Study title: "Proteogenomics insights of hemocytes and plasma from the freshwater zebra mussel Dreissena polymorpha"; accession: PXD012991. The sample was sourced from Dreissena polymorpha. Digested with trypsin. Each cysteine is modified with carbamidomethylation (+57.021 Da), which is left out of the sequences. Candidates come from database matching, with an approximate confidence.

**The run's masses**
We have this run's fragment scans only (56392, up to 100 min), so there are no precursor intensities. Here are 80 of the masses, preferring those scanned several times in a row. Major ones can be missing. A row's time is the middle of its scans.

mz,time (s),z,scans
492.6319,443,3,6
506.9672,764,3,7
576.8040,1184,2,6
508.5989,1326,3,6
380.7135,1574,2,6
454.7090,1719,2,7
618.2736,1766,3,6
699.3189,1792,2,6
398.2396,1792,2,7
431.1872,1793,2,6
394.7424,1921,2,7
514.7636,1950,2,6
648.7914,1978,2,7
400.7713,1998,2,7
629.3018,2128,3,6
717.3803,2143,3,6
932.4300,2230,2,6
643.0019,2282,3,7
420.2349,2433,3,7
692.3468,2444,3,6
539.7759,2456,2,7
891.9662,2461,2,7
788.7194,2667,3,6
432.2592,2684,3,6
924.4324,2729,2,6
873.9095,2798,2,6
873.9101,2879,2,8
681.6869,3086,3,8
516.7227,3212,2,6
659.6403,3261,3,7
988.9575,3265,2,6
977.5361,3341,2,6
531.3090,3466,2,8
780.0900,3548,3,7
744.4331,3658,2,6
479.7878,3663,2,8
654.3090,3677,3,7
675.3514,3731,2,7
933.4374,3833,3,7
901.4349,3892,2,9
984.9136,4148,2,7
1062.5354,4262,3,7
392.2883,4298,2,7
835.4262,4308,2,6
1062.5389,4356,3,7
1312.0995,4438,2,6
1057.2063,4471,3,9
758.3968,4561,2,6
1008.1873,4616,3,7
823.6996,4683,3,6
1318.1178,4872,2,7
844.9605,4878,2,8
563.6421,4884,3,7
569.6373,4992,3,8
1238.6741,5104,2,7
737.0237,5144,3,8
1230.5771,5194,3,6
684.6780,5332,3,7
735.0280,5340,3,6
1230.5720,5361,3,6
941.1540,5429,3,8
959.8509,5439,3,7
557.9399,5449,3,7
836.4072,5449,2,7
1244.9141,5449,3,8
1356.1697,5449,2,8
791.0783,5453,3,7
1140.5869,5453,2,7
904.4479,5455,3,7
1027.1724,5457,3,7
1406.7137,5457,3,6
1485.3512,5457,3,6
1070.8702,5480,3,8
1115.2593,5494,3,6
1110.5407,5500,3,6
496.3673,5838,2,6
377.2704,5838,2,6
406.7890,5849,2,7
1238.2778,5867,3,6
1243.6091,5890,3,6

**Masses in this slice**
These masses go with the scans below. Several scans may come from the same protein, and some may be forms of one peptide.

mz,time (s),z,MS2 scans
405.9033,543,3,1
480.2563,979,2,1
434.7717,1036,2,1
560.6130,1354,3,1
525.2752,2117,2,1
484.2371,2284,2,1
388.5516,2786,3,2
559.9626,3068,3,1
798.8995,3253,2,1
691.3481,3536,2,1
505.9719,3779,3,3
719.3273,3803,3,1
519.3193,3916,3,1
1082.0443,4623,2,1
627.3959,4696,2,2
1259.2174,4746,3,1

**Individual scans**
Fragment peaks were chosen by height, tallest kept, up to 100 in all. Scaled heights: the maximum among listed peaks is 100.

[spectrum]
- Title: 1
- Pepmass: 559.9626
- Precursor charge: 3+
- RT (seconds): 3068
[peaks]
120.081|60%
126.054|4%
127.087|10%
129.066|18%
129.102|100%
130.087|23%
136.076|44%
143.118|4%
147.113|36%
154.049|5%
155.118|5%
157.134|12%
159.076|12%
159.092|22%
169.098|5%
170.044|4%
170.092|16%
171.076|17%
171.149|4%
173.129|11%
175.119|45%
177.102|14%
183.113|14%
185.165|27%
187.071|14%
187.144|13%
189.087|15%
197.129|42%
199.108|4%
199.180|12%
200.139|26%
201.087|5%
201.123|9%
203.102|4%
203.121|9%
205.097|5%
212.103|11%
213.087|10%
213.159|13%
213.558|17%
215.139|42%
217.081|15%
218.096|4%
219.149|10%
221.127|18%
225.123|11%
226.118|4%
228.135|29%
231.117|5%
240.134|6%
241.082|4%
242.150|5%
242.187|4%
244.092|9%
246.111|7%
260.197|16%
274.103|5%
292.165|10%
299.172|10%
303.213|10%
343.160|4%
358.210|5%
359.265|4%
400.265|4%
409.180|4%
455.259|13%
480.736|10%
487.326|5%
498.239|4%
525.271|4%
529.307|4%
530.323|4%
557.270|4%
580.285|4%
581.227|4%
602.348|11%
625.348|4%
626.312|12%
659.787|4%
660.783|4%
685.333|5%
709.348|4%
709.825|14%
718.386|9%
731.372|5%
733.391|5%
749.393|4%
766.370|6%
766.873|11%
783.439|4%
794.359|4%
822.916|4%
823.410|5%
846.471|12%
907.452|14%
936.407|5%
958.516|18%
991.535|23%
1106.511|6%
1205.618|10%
First choice: EIGEYKEQVDQVLK
Certainty: 0.95
Could also be: none close
Peak labels: y1-H2O+ 129.102 | y1-NH3+ 130.087 | immonium Y 136.076 | y1+ 147.113 | a2+ 215.139 | b2-H2O+ 225.123 | y2-H2O+ 242.187 | y2+ 260.197 | y3+ 359.265 | y4+ 487.326 | y5+ 602.348 | y10++ 625.348 | y12++ 718.386 | y8+ 958.516

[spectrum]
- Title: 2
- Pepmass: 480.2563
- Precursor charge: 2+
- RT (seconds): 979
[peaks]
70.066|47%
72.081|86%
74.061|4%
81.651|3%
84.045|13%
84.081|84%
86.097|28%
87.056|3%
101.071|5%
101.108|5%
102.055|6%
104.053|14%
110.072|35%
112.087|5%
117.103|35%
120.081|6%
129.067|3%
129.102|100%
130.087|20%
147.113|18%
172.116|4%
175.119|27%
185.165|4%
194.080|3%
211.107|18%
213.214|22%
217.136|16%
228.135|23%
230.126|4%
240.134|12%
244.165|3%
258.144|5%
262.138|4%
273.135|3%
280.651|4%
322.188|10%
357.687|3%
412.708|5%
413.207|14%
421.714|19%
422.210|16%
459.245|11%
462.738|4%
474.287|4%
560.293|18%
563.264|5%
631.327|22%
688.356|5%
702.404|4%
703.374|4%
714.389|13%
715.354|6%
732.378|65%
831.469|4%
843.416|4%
First choice: VQTATHFR
Certainty: 0.99
Could also be: none close
Peak labels: immonium V 72.081 | immonium T 74.061 | immonium Q-NH3 84.045 | immonium Q 101.071 | immonium H 110.072 | immonium R-NH3 112.087 | immonium F 120.081 | y1+ 175.119 | b2-NH3+ 211.107 | b2+ 228.135 | y4++ 280.651 | y2+ 322.188 | y6-H2O++ 357.687 | y7-H2O++ 421.714 | y7-NH3++ 422.210 | y3+ 459.245 | y4+ 560.293 | y5+ 631.327 | y6-NH3+ 715.354 | y6+ 732.378 | y7-NH3+ 843.416

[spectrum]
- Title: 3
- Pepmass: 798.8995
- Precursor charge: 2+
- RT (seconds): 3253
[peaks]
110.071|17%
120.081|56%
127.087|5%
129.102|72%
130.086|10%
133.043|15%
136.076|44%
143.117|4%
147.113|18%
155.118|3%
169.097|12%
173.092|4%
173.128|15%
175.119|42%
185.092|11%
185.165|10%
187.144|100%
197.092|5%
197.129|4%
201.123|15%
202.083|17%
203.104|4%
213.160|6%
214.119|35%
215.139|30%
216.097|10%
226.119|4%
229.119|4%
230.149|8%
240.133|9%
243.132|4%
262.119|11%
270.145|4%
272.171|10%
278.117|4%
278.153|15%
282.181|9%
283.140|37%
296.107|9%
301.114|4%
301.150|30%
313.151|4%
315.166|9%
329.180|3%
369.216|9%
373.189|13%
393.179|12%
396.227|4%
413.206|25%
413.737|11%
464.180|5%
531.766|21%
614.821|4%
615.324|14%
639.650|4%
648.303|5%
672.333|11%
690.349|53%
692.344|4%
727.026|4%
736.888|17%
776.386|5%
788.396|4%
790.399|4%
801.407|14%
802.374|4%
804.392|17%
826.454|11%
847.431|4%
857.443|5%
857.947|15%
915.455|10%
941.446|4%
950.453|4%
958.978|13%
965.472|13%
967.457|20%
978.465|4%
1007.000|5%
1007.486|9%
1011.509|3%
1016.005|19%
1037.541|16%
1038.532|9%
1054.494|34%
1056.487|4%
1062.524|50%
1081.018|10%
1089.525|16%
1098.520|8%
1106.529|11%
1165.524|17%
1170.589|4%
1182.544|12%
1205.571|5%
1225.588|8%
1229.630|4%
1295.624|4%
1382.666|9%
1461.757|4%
First choice: VNSLQSYNPSLDMK picked at isotope +1
Certainty: 0.90
Could also be: none close
Peak labels: y1-H2O+ 129.102 | y1-NH3+ 130.086 | immonium Y 136.076 | y1+ 147.113 | b2-NH3+ 197.092 | b2+ 214.119 | y2+ 278.153 | b3-H2O+ 283.140 | b3+ 301.150 | int. NSL 315.166 | int. SLQ 329.180 | y3+ 393.179 | b4-H2O+ 396.227 | int. PSLD 413.206 | y6-H2O+ 672.333 | y6+ 690.349 | y7+ 804.392 | y8+ 967.457 | y9+ 1054.494 | y10-NH3+ 1165.524 | y10+ 1182.544 | y11+ 1295.624 | y12+ 1382.666

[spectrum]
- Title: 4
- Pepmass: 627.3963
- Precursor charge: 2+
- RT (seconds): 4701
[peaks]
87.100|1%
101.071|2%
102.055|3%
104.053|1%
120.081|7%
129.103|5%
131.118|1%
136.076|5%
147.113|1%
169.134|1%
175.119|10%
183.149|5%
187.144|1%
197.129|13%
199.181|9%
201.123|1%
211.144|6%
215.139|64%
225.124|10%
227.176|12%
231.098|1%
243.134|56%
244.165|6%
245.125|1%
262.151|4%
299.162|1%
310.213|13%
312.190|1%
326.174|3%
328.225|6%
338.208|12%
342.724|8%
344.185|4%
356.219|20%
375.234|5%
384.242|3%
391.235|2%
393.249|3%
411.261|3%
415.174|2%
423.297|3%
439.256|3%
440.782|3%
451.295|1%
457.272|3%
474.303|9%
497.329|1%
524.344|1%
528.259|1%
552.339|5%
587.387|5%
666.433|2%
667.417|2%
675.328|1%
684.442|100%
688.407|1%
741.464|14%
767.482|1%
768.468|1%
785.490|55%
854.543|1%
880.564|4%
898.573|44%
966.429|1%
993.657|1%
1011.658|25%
First choice: ELLLTPIVISR
Certainty: 0.99
Could also be: none close
Peak labels: a1+ 102.055 | y1+ 175.119 | int. PI-CO 183.149 | int. LL-CO 199.181 | int. IS 201.123 | int. PI 211.144 | a2+ 215.139 | b2-H2O+ 225.124 | int. LL 227.176 | b2+ 243.134 | y2-NH3+ 245.125 | y2+ 262.151 | int. PIV 310.213 | int. LTP 312.190 | a3+ 328.225 | b3-H2O+ 338.208 | y6++ 342.724 | b3+ 356.219 | y3+ 375.234 | y7-H2O++ 384.242 | y7++ 393.249 | int. TPIV 411.261 | int. PIVI 423.297 | y8-H2O++ 440.782 | b4-H2O+ 451.295 | y4+ 474.303 | y9-H2O++ 497.329 | b5-H2O+ 552.339 | y5+ 587.387 | y6-H2O+ 666.433 | y6-NH3+ 667.417 | y6+ 684.442 | y7-H2O+ 767.482 | y7-NH3+ 768.468 | y7+ 785.490 | y8-H2O+ 880.564 | y8+ 898.573 | y9+ 1011.658

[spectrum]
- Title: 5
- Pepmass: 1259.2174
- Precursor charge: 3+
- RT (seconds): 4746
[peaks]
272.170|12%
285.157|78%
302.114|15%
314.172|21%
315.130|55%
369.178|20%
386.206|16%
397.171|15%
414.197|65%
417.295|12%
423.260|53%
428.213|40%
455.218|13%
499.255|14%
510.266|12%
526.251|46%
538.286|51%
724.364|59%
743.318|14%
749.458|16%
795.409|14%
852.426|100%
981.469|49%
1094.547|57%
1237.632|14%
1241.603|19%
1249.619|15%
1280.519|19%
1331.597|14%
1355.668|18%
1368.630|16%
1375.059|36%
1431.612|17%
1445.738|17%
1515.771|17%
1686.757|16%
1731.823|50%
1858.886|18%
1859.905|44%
First choice: VNAELAAEDLTACCHTCGN(deam)GCNGGFLEGAWDYLK picked at isotope +1
Certainty: 0.60
Could also be: VNAELAAEDLTACCHTCGNGCNGGFLEGAWDYLK picked at isotope +2 (0.20); VNAELAAEDLTACCHTCGNGCN(deam)GGFLEGAWDYLK picked at isotope +1 (0.10)
Peak labels for the first candidate: b3+ 285.157 | int. WD 302.114 | int. AEL 314.172 | int. NAE 315.130 | a4+ 386.206 | b4-NH3+ 397.171 | b4+ 414.197 | y3+ 423.260 | int. NAEL 428.213 | b5-NH3+ 510.266 | y4+ 538.286 | y5+ 724.364 | y6+ 795.409 | y7+ 852.426 | y8+ 981.469 | y9+ 1094.547 | y10+ 1241.603 | y12+ 1355.668 | y24++ 1375.059 | y25++ 1431.612 | y15+ 1686.757

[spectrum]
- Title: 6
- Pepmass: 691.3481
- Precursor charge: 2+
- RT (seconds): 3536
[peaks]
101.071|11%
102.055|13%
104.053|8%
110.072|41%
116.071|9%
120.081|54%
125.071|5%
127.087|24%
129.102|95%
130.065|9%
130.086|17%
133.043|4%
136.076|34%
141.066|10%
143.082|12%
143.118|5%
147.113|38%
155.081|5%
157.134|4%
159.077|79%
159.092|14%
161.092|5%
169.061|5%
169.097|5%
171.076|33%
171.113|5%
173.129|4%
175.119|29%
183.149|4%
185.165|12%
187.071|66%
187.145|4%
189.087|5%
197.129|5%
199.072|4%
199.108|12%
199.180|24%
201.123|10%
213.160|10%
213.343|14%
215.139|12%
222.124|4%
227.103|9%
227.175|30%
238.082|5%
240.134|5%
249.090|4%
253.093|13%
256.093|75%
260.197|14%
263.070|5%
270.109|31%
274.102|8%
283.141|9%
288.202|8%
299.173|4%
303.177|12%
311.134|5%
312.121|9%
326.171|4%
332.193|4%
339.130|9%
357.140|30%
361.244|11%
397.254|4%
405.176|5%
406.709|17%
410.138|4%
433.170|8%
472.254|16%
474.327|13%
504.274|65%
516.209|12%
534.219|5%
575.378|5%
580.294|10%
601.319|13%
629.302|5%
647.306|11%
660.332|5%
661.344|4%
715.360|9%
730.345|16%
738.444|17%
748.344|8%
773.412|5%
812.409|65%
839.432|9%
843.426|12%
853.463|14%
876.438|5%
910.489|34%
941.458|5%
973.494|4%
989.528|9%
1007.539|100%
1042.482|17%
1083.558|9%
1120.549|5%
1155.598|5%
First choice: DASTPGDYTLTLK
Certainty: 0.99
Could also be: none close
Peak labels: y1-H2O+ 129.102 | y1-NH3+ 130.086 | immonium Y 136.076 | y1+ 147.113 | a2+ 159.077 | b2-H2O+ 169.061 | b2+ 187.071 | b3-H2O+ 256.093 | y2+ 260.197 | int. PGD 270.109 | b3+ 274.102 | b4-H2O+ 357.140 | y3+ 361.244 | int. PGDY 433.170 | y4+ 474.327 | y9++ 504.274 | int. PGDYT 534.219 | y5+ 575.378 | int. PGDYTL 647.306 | y6+ 738.444 | y7+ 853.463 | y8+ 910.489 | y9-H2O+ 989.528 | y9+ 1007.539

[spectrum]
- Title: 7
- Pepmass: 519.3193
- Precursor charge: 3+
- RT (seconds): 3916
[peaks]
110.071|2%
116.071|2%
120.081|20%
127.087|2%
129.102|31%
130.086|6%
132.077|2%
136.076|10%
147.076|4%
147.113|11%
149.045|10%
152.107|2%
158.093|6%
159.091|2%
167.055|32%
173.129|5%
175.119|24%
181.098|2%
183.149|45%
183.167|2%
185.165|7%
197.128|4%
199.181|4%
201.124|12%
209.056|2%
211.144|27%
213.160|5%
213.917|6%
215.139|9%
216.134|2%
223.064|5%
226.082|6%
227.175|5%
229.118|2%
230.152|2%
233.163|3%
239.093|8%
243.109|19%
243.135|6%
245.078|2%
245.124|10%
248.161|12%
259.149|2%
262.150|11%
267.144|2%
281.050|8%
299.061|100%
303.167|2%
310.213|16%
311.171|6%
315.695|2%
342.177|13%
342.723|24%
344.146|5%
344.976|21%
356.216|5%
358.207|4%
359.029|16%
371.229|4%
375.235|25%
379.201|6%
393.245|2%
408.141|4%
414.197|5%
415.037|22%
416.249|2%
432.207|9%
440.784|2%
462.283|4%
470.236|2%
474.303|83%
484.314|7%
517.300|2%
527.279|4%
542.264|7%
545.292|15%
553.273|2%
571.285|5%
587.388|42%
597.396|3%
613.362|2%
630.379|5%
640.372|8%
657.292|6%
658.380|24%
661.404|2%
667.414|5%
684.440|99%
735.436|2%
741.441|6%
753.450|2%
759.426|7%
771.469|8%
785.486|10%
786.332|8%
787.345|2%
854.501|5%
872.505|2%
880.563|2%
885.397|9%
Compared with scan 4, this peptide measures about 302.16 Da heavier. Shared peaks include that scan's y2+, y3+, y4+, y5+, y6+, y6++, y7+ and y7++. Moved by the same mass: scan 4's b2+ to 545.292 (b5+ here), b3+ to 658.380 (b6+ here).
First choice: SSKELLLTPIVISR
Certainty: 0.99
Could also be: none close
Peak labels: a2+ 147.076 | y1-NH3+ 158.093 | int. IS-CO 173.129 | y1+ 175.119 | int. PI-CO 183.149 | int. IV-CO 185.165 | int. LT-H2O 197.128 | int. LL-CO 199.181 | int. IS 201.124 | int. PI 211.144 | int. IV 213.160 | int. LT 215.139 | int. SK 216.134 | int. LL 227.175 | int. EL 243.135 | y2-NH3+ 245.124 | y2+ 262.150 | b3+ 303.167 | int. PIV 310.213 | y6++ 342.723 | int. ELL 356.216 | y3-NH3+ 358.207 | int. KEL 371.229 | y3+ 375.235 | y7++ 393.245 | b4-H2O+ 414.197 | b4+ 432.207 | y8-H2O++ 440.784 | y4+ 474.303 | int. KELL 484.314 | a5+ 517.300 | b5-H2O+ 527.279 | b5+ 545.292 | y5+ 587.388 | a6+ 630.379 | b6-H2O+ 640.372 | b6+ 658.380 | y6-NH3+ 667.414 | y6+ 684.440 | b7-H2O+ 753.450 | b7+ 771.469 | y7+ 785.486 | b8-H2O+ 854.501 | b8+ 872.505 | y8-H2O+ 880.563
Further peaks fit a co-eluting peptide: NQVQTVVEDYMTK, 3+, precursor 518.92. Ions: y1+ 147.113 | b2+ 243.109 | y2+ 248.161 | b3+ 342.177 | y3+ 379.201 | b4+ 470.236 | y4+ 542.264 | b5+ 571.285 | y5+ 657.292 | y6+ 786.332 | y7+ 885.397

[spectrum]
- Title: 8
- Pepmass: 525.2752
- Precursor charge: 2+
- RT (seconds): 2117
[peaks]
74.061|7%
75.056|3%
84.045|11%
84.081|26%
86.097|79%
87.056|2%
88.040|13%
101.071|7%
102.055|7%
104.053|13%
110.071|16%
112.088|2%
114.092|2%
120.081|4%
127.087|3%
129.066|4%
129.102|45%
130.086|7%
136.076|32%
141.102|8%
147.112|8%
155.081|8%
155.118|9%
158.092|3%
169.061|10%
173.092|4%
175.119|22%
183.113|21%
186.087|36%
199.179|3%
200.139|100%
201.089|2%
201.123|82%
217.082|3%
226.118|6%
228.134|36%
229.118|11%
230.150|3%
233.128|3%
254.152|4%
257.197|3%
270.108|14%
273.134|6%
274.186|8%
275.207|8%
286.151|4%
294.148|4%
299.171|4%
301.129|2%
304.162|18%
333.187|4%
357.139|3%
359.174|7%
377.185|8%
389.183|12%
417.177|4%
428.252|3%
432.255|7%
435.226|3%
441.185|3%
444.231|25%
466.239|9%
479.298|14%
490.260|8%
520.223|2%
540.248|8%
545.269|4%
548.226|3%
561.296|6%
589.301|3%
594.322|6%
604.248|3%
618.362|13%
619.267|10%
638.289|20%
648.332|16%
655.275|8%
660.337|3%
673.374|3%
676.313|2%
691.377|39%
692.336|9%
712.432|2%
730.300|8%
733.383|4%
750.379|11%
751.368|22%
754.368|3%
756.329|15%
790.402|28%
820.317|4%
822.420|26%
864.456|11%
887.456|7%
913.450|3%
First choice: NIMPDGFKK
Certainty: 0.99
Could also be: none close
Peak labels: immonium K-NH3 84.081 | immonium L/I 86.097 | a1+ 87.056 | immonium D 88.040 | immonium M 104.053 | immonium F 120.081 | y1-H2O+ 129.102 | y1-NH3+ 130.086 | y1+ 147.112 | a2+ 200.139 | b2+ 228.134 | y2-H2O+ 257.197 | int. PDG 270.108 | y2+ 275.207 | b3+ 359.174 | int. PDGF 417.177 | y4+ 479.298 | int. PDGFK 545.269 | y5+ 594.322 | y6+ 691.377 | y7+ 822.420

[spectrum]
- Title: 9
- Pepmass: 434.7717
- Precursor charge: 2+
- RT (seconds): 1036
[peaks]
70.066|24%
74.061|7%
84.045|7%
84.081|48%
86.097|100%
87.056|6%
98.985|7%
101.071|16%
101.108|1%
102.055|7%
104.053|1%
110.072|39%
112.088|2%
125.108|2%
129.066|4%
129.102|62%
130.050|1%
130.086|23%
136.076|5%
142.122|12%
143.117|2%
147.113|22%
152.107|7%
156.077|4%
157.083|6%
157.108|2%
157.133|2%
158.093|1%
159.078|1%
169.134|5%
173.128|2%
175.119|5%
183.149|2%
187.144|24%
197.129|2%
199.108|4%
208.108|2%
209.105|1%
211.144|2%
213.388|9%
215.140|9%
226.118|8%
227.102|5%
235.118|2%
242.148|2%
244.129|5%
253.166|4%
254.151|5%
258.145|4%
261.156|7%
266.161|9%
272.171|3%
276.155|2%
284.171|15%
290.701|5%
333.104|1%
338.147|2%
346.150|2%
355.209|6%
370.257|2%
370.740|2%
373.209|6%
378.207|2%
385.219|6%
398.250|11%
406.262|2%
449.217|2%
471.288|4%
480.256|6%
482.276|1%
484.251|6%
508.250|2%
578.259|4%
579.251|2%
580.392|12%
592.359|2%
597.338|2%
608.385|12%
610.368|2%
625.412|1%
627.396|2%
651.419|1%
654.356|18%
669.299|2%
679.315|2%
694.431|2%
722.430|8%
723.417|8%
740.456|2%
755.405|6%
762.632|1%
First choice: GAIRPLNK
Certainty: 0.99
Could also be: none close
Peak labels: immonium P 70.066 | immonium K-NH3 84.081 | immonium L/I 86.097 | immonium N 87.056 | a2+ 101.071 | immonium K 101.108 | immonium R-NH3 112.088 | b2+ 129.066 | y1-H2O+ 129.102 | y1-NH3+ 130.086 | y1+ 147.113 | b3+ 242.148 | y2-NH3+ 244.129 | y2+ 261.156 | a4+ 370.257 | y6++ 370.740 | b4+ 398.250 | y7++ 406.262 | y4+ 471.288 | a6+ 580.392 | b6+ 608.385 | y5-NH3+ 610.368 | y5+ 627.396 | a7+ 694.431 | b7+ 722.430
Further peaks fit a co-eluting peptide: LTGIEAHK, 2+, precursor 434.75. Ions: b2+ 215.140 | y2+ 284.171 | y3+ 355.209 | y4+ 484.251 | y5+ 597.338 | y6+ 654.356 | y7+ 755.405

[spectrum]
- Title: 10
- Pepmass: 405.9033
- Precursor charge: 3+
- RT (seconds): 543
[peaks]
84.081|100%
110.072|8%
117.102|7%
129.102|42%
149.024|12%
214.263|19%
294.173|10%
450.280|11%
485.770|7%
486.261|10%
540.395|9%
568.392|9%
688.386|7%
First choice: KVQTATHFRK
Certainty: 0.90
Could also be: none close
Peak labels: immonium K-NH3 84.081 | immonium H 110.072 | y1-H2O+ 129.102 | y4++ 294.173 | y3+ 450.280 | y8-H2O++ 485.770 | y8-NH3++ 486.261 | y5+ 688.386

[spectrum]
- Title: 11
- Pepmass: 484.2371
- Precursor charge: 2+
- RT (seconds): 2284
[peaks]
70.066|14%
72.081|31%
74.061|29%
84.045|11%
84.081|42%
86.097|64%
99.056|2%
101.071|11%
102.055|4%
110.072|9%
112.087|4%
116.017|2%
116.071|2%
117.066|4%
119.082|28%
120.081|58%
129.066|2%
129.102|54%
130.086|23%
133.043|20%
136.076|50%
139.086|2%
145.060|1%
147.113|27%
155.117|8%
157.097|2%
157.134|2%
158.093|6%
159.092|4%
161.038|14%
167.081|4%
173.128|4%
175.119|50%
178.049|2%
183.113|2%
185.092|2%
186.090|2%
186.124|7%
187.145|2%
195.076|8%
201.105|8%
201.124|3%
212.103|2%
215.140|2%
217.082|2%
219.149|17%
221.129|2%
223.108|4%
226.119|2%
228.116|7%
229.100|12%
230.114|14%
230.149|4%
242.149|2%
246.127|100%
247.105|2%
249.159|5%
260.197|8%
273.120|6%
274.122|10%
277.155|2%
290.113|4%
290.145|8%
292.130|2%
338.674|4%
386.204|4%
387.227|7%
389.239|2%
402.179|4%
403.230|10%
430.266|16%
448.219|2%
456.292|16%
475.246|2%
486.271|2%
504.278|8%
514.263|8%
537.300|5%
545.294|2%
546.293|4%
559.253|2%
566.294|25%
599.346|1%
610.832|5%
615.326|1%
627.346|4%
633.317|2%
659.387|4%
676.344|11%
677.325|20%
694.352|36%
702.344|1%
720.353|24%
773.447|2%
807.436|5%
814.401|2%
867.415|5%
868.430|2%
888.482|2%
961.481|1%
First choice: CIQYLDR
Certainty: 0.99
Could also be: none close
Peak labels: immonium Q-NH3 84.045 | immonium L/I 86.097 | immonium Q 101.071 | immonium R-NH3 112.087 | a1+ 133.043 | immonium Y 136.076 | y1-NH3+ 158.093 | y1+ 175.119 | a2+ 246.127 | y2-NH3+ 273.120 | b2+ 274.122 | y2+ 290.145 | y5-H2O++ 338.674 | y3-NH3+ 386.204 | b3+ 402.179 | y3+ 403.230 | y4+ 566.294 | y5-H2O+ 676.344 | y5-NH3+ 677.325 | y5+ 694.352 | y6+ 807.436

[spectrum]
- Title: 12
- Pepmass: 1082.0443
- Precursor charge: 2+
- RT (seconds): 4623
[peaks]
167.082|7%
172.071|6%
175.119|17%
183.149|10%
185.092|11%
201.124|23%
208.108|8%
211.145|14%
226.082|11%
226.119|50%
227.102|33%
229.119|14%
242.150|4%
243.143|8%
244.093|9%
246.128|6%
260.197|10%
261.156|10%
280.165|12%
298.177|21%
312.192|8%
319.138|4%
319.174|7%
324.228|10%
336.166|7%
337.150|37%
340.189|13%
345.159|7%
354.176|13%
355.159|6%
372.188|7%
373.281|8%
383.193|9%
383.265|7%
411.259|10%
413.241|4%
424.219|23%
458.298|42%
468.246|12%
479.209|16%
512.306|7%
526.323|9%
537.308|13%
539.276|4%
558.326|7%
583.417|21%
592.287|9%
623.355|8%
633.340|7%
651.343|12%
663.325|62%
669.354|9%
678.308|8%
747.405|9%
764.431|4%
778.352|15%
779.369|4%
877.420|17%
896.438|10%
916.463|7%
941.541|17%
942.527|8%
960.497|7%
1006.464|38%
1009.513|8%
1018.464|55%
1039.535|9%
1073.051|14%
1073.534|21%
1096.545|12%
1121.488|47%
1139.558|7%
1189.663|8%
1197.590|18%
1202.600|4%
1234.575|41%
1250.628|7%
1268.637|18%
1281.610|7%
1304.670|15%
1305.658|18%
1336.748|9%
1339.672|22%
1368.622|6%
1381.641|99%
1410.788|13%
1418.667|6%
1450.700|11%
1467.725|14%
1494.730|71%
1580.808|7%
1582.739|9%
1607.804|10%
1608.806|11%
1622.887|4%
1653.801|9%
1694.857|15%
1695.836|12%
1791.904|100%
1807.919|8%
First choice: ENKPSIIFIDEVDALCGSR
Certainty: 0.99
Could also be: none close
Peak labels: int. PS-H2O 167.082 | y1+ 175.119 | int. PS 185.092 | int. SI 201.124 | b2-H2O+ 226.082 | int. ID 229.119 | int. NK 243.143 | b2+ 244.093 | int. PSI-H2O 280.165 | int. PSI 298.177 | y3+ 319.174 | int. ALC 345.159 | b3-H2O+ 354.176 | b3-NH3+ 355.159 | b3+ 372.188 | int. PSII 411.259 | y4+ 479.209 | int. PSIIF 558.326 | y5+ 592.287 | b6-H2O+ 651.343 | y6+ 663.325 | b6+ 669.354 | b7-H2O+ 764.431 | y7+ 778.352 | y8+ 877.420 | y17++ 960.497 | y9+ 1006.464 | parent-NH3++ 1073.534 | y10+ 1121.488 | y11+ 1234.575 | y12+ 1381.641 | y13+ 1494.730 | y14+ 1607.804 | y14+ iso1 1608.806 | y15+ 1694.857 | y16+ 1791.904

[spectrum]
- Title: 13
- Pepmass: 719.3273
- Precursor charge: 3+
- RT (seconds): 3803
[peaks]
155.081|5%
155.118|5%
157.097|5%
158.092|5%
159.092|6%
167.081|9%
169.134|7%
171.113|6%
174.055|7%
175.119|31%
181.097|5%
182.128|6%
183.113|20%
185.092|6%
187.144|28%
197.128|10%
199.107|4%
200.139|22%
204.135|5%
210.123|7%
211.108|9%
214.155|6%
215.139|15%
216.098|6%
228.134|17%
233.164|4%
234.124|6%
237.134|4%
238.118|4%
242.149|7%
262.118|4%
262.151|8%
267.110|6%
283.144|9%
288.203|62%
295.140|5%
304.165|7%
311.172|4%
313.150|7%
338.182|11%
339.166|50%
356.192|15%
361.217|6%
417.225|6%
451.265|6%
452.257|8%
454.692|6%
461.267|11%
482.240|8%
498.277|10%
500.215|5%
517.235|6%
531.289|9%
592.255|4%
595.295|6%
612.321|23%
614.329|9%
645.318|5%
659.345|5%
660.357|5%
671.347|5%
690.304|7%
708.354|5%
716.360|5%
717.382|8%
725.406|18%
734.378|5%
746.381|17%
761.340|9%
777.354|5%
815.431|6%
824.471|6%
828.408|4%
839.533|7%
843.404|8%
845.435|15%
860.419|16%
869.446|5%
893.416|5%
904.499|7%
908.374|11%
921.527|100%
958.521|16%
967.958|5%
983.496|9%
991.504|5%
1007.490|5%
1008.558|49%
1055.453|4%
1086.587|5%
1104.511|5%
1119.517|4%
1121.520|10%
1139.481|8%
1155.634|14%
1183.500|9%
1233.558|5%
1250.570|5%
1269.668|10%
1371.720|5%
First choice: TLEAAM(ox)CLENFNSQNIER
Certainty: 0.99
Could also be: none close
Peak labels: y1-NH3+ 158.092 | y1+ 175.119 | a2+ 187.144 | b2-H2O+ 197.128 | b2+ 215.139 | y2+ 304.165 | y4+ 531.289 | y5+ 659.345 | y6+ 746.381 | y7-NH3+ 843.404 | y7+ 860.419 | y8+ 1007.490 | y9-NH3+ 1104.511 | y9+ 1121.520 | y10-NH3+ 1233.558 | y10+ 1250.570
Further peaks fit a co-eluting peptide: QVQLYGPTNFSPVINHVSR, 3+, precursor 719.38. Ions: b2+ 228.134 | y2+ 262.151 | b3+ 356.192 | y3+ 361.217 | y4+ 498.277 | y5+ 612.321 | y6+ 725.406 | y7+ 824.471 | y8+ 921.527 | y9+ 1008.558 | y11+ 1269.668

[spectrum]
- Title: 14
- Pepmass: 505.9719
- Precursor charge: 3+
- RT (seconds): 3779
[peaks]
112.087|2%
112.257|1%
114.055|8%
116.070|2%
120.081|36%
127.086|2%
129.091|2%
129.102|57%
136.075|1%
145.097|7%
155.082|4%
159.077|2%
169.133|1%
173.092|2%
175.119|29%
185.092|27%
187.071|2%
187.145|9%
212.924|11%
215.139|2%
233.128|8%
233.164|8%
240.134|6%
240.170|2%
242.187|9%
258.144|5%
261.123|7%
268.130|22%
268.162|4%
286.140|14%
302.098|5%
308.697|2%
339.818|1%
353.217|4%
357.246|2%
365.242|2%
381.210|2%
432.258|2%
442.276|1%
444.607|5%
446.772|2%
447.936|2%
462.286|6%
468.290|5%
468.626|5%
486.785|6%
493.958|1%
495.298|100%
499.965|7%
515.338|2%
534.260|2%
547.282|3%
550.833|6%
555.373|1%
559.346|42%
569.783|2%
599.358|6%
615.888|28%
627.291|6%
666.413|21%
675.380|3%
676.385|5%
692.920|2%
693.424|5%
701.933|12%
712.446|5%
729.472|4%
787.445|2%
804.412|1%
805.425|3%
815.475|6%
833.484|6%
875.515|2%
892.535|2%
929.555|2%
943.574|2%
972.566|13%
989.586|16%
First choice: (ac)-AATLKPYLTAIRR
Certainty: 0.99
Could also be: none close
Peak labels: immonium R-NH3 112.087 | b1+ 114.055 | immonium Y 136.075 | int. AT-CO 145.097 | int. AT-H2O 155.082 | int. AT 173.092 | y1+ 175.119 | b2+ 185.092 | int. TL-CO 187.145 | int. TL 215.139 | int. PY-CO 233.128 | int. LK 242.187 | a3+ 258.144 | int. PY 261.123 | b3-H2O+ 268.130 | b3+ 286.140 | y5++ 308.697 | y6++ 365.242 | b4-H2O+ 381.210 | int. TAIR 442.276 | y11+++ 444.607 | y7++ 446.772 | y12+++ 468.290 | y12+++ iso1 468.626 | y8-NH3++ 486.785 | y8++ 495.298 | parent-H2O+++ 499.965 | y4+ 515.338 | y9-NH3++ 550.833 | y9++ 559.346 | y5-NH3+ 599.358 | y10++ 615.888 | y11++ 666.413 | y12-H2O++ 692.920 | y12-NH3++ 693.424 | y12++ 701.933 | y6-NH3+ 712.446 | y6+ 729.472 | y7-NH3+ 875.515 | y7+ 892.535 | y8-NH3+ 972.566 | y8+ 989.586

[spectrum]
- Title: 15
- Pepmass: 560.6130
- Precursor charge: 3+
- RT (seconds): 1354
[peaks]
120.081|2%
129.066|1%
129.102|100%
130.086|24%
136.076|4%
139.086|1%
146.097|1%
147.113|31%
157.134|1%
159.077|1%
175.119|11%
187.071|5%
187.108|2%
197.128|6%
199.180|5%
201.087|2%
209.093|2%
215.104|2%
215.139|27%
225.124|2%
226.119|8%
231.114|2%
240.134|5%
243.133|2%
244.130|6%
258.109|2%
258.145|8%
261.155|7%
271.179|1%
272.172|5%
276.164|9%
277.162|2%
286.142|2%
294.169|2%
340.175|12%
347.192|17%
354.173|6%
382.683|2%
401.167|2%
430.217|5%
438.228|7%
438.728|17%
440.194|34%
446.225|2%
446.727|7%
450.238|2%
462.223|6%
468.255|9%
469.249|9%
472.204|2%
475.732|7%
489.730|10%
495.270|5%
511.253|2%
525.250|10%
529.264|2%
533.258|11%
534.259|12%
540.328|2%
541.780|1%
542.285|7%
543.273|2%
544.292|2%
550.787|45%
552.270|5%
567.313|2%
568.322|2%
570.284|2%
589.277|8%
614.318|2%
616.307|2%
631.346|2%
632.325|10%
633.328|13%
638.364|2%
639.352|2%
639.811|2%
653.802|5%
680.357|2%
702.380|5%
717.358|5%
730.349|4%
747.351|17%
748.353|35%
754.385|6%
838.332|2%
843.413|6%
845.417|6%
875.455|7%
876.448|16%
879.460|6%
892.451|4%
First choice: HREFHGDVAAGELNK
Certainty: 0.99
Could also be: none close
Peak labels: immonium F 120.081 | y1-H2O+ 129.102 | y1-NH3+ 130.086 | y1+ 147.113 | y2-NH3+ 244.130 | int. AGE 258.109 | y2+ 261.155 | int. DVA 286.142 | b2+ 294.169 | b5++ 354.173 | b6++ 382.683 | b7++ 440.194 | b8++ 489.730 | b9++ 525.250 | y5-H2O+ 542.285 | y5-NH3+ 543.273 | b4-H2O+ 552.270 | b4+ 570.284 | b11++ 589.277 | y6-NH3+ 614.318 | y6+ 631.346 | b12++ 653.802 | y7+ 702.380
Further peaks fit a co-eluting peptide: ELKDVADAEK, 2+, precursor 559.29. Ions: b2+ 243.133 | y3+ 347.192 | y4+ 462.223 | y5+ 533.258 | y6+ 632.325 | y7+ 747.351

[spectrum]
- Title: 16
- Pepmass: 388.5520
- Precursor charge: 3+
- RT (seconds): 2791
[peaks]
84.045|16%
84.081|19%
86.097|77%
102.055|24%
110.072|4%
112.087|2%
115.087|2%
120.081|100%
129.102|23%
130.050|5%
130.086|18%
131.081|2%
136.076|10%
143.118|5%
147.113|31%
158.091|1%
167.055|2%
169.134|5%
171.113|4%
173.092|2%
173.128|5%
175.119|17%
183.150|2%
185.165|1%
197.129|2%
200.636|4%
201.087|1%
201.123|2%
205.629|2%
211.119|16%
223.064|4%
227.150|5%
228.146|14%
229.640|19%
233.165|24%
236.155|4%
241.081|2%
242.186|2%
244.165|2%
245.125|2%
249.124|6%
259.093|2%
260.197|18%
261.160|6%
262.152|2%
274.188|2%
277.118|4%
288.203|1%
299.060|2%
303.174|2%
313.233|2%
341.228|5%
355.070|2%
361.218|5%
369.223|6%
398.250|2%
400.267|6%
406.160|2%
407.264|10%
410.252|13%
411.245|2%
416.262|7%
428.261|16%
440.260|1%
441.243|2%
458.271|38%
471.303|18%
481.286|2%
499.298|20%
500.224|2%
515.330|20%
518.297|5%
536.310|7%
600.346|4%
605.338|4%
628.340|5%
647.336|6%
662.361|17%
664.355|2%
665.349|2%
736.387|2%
First choice: ARLSAEEFLK
Certainty: 0.99
Could also be: none close
Peak labels: immonium E-H2O 84.045 | immonium K-NH3 84.081 | immonium L/I 86.097 | immonium E 102.055 | immonium R-NH3 112.087 | immonium F 120.081 | y1-H2O+ 129.102 | y1-NH3+ 130.086 | y1+ 147.113 | int. AE-CO 173.092 | int. LS-CO 173.128 | int. AE 201.087 | int. LS 201.123 | b4-H2O++ 205.629 | b2-NH3+ 211.119 | b2+ 228.146 | int. FL-CO 233.165 | int. EE-H2O 241.081 | y2-H2O+ 242.186 | int. EF-CO 249.124 | int. EE 259.093 | y2+ 260.197 | int. FL 261.160 | int. EF 277.118 | a3+ 313.233 | b3+ 341.228 | a4+ 400.267 | int. EEF 406.160 | y3+ 407.264 | b4-H2O+ 410.252 | b4+ 428.261 | a5+ 471.303 | b5-H2O+ 481.286 | b5+ 499.298 | y4-H2O+ 518.297 | y4+ 536.310 | a6+ 600.346 | b6+ 628.340 | y5-H2O+ 647.336 | y5+ 665.349 | y6+ 736.387

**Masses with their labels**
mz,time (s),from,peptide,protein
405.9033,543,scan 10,KVQTATHFRK,vesicle-fusing ATPase (A0A9D4E720)
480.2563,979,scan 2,VQTATHFR,vesicle-fusing ATPase (A0A9D4E720)
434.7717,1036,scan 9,GAIRPLNK,60S ribosomal protein L32 (A0A9D4MJ77)
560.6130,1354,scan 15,HREFHGDVAAGELNK,SH2 domain-containing protein (A0A9D4S7Q4)
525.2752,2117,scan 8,NIMPDGFKK,60S ribosomal protein L32 (A0A9D4MJ77)
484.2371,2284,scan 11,CIQYLDR,vesicle-fusing ATPase (A0A9D4E720)
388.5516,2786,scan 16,ARLSAEEFLK,Actin-related protein 2/3 complex subunit 4 (A0A9D4GJS2)
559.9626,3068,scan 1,EIGEYKEQVDQVLK,SH2 domain-containing protein (A0A9D4S7Q4)
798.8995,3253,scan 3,VNSLQSYNPSLDMK picked at isotope +1,SH2 domain-containing protein (A0A9D4S7Q4)
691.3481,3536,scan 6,DASTPGDYTLTLK,SH2 domain-containing protein (A0A9D4S7Q4)
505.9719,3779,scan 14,(ac)-AATLKPYLTAIRR,Actin-related protein 2/3 complex subunit 4 (A0A9D4GJS2)
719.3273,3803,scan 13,TLEAAM(ox)CLENFNSQNIER,Actin-related protein 2/3 complex subunit 4 (A0A9D4GJS2)
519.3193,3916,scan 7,SSKELLLTPIVISR,Actin-related protein 2/3 complex subunit 4 (A0A9D4GJS2)
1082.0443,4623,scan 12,ENKPSIIFIDEVDALCGSR,vesicle-fusing ATPase (A0A9D4E720)
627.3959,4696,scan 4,ELLLTPIVISR,Actin-related protein 2/3 complex subunit 4 (A0A9D4GJS2)
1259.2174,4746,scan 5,VNAELAAEDLTACCHTCGN(deam)GCNGGFLEGAWDYLK picked at isotope +1 (uncertain),Cathepsin B-like cysteine proteinase (A0A9D4SAV5)

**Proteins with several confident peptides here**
- Scans 1, 3, 6 and 15: 4 peptides of SH2 domain-containing protein (DPMN_017010, A0A9D4S7Q4). These scans cover residues 73-85, 122-135, 211-225 and 239-252 of its 423 residues.
- Scans 2, 10, 11 and 12: 4 peptides of vesicle-fusing ATPase (DPMN_176516, A0A9D4E720). These scans cover residues 60-66, 219-237 and 349-358 of its 438 residues.
- Scans 4, 7, 13, 14 and 16: 5 peptides of Actin-related protein 2/3 complex subunit 4 (DPMN_120424, A0A9D4GJS2). These scans cover residues 2-32, 42-55 and 157-166 of its 168 residues.
- Scans 8 and 9: 2 peptides of 60S ribosomal protein L32 (DPMN_000925, A0A9D4MJ77). These scans cover residues 2-9 and 68-76 of its 135 residues.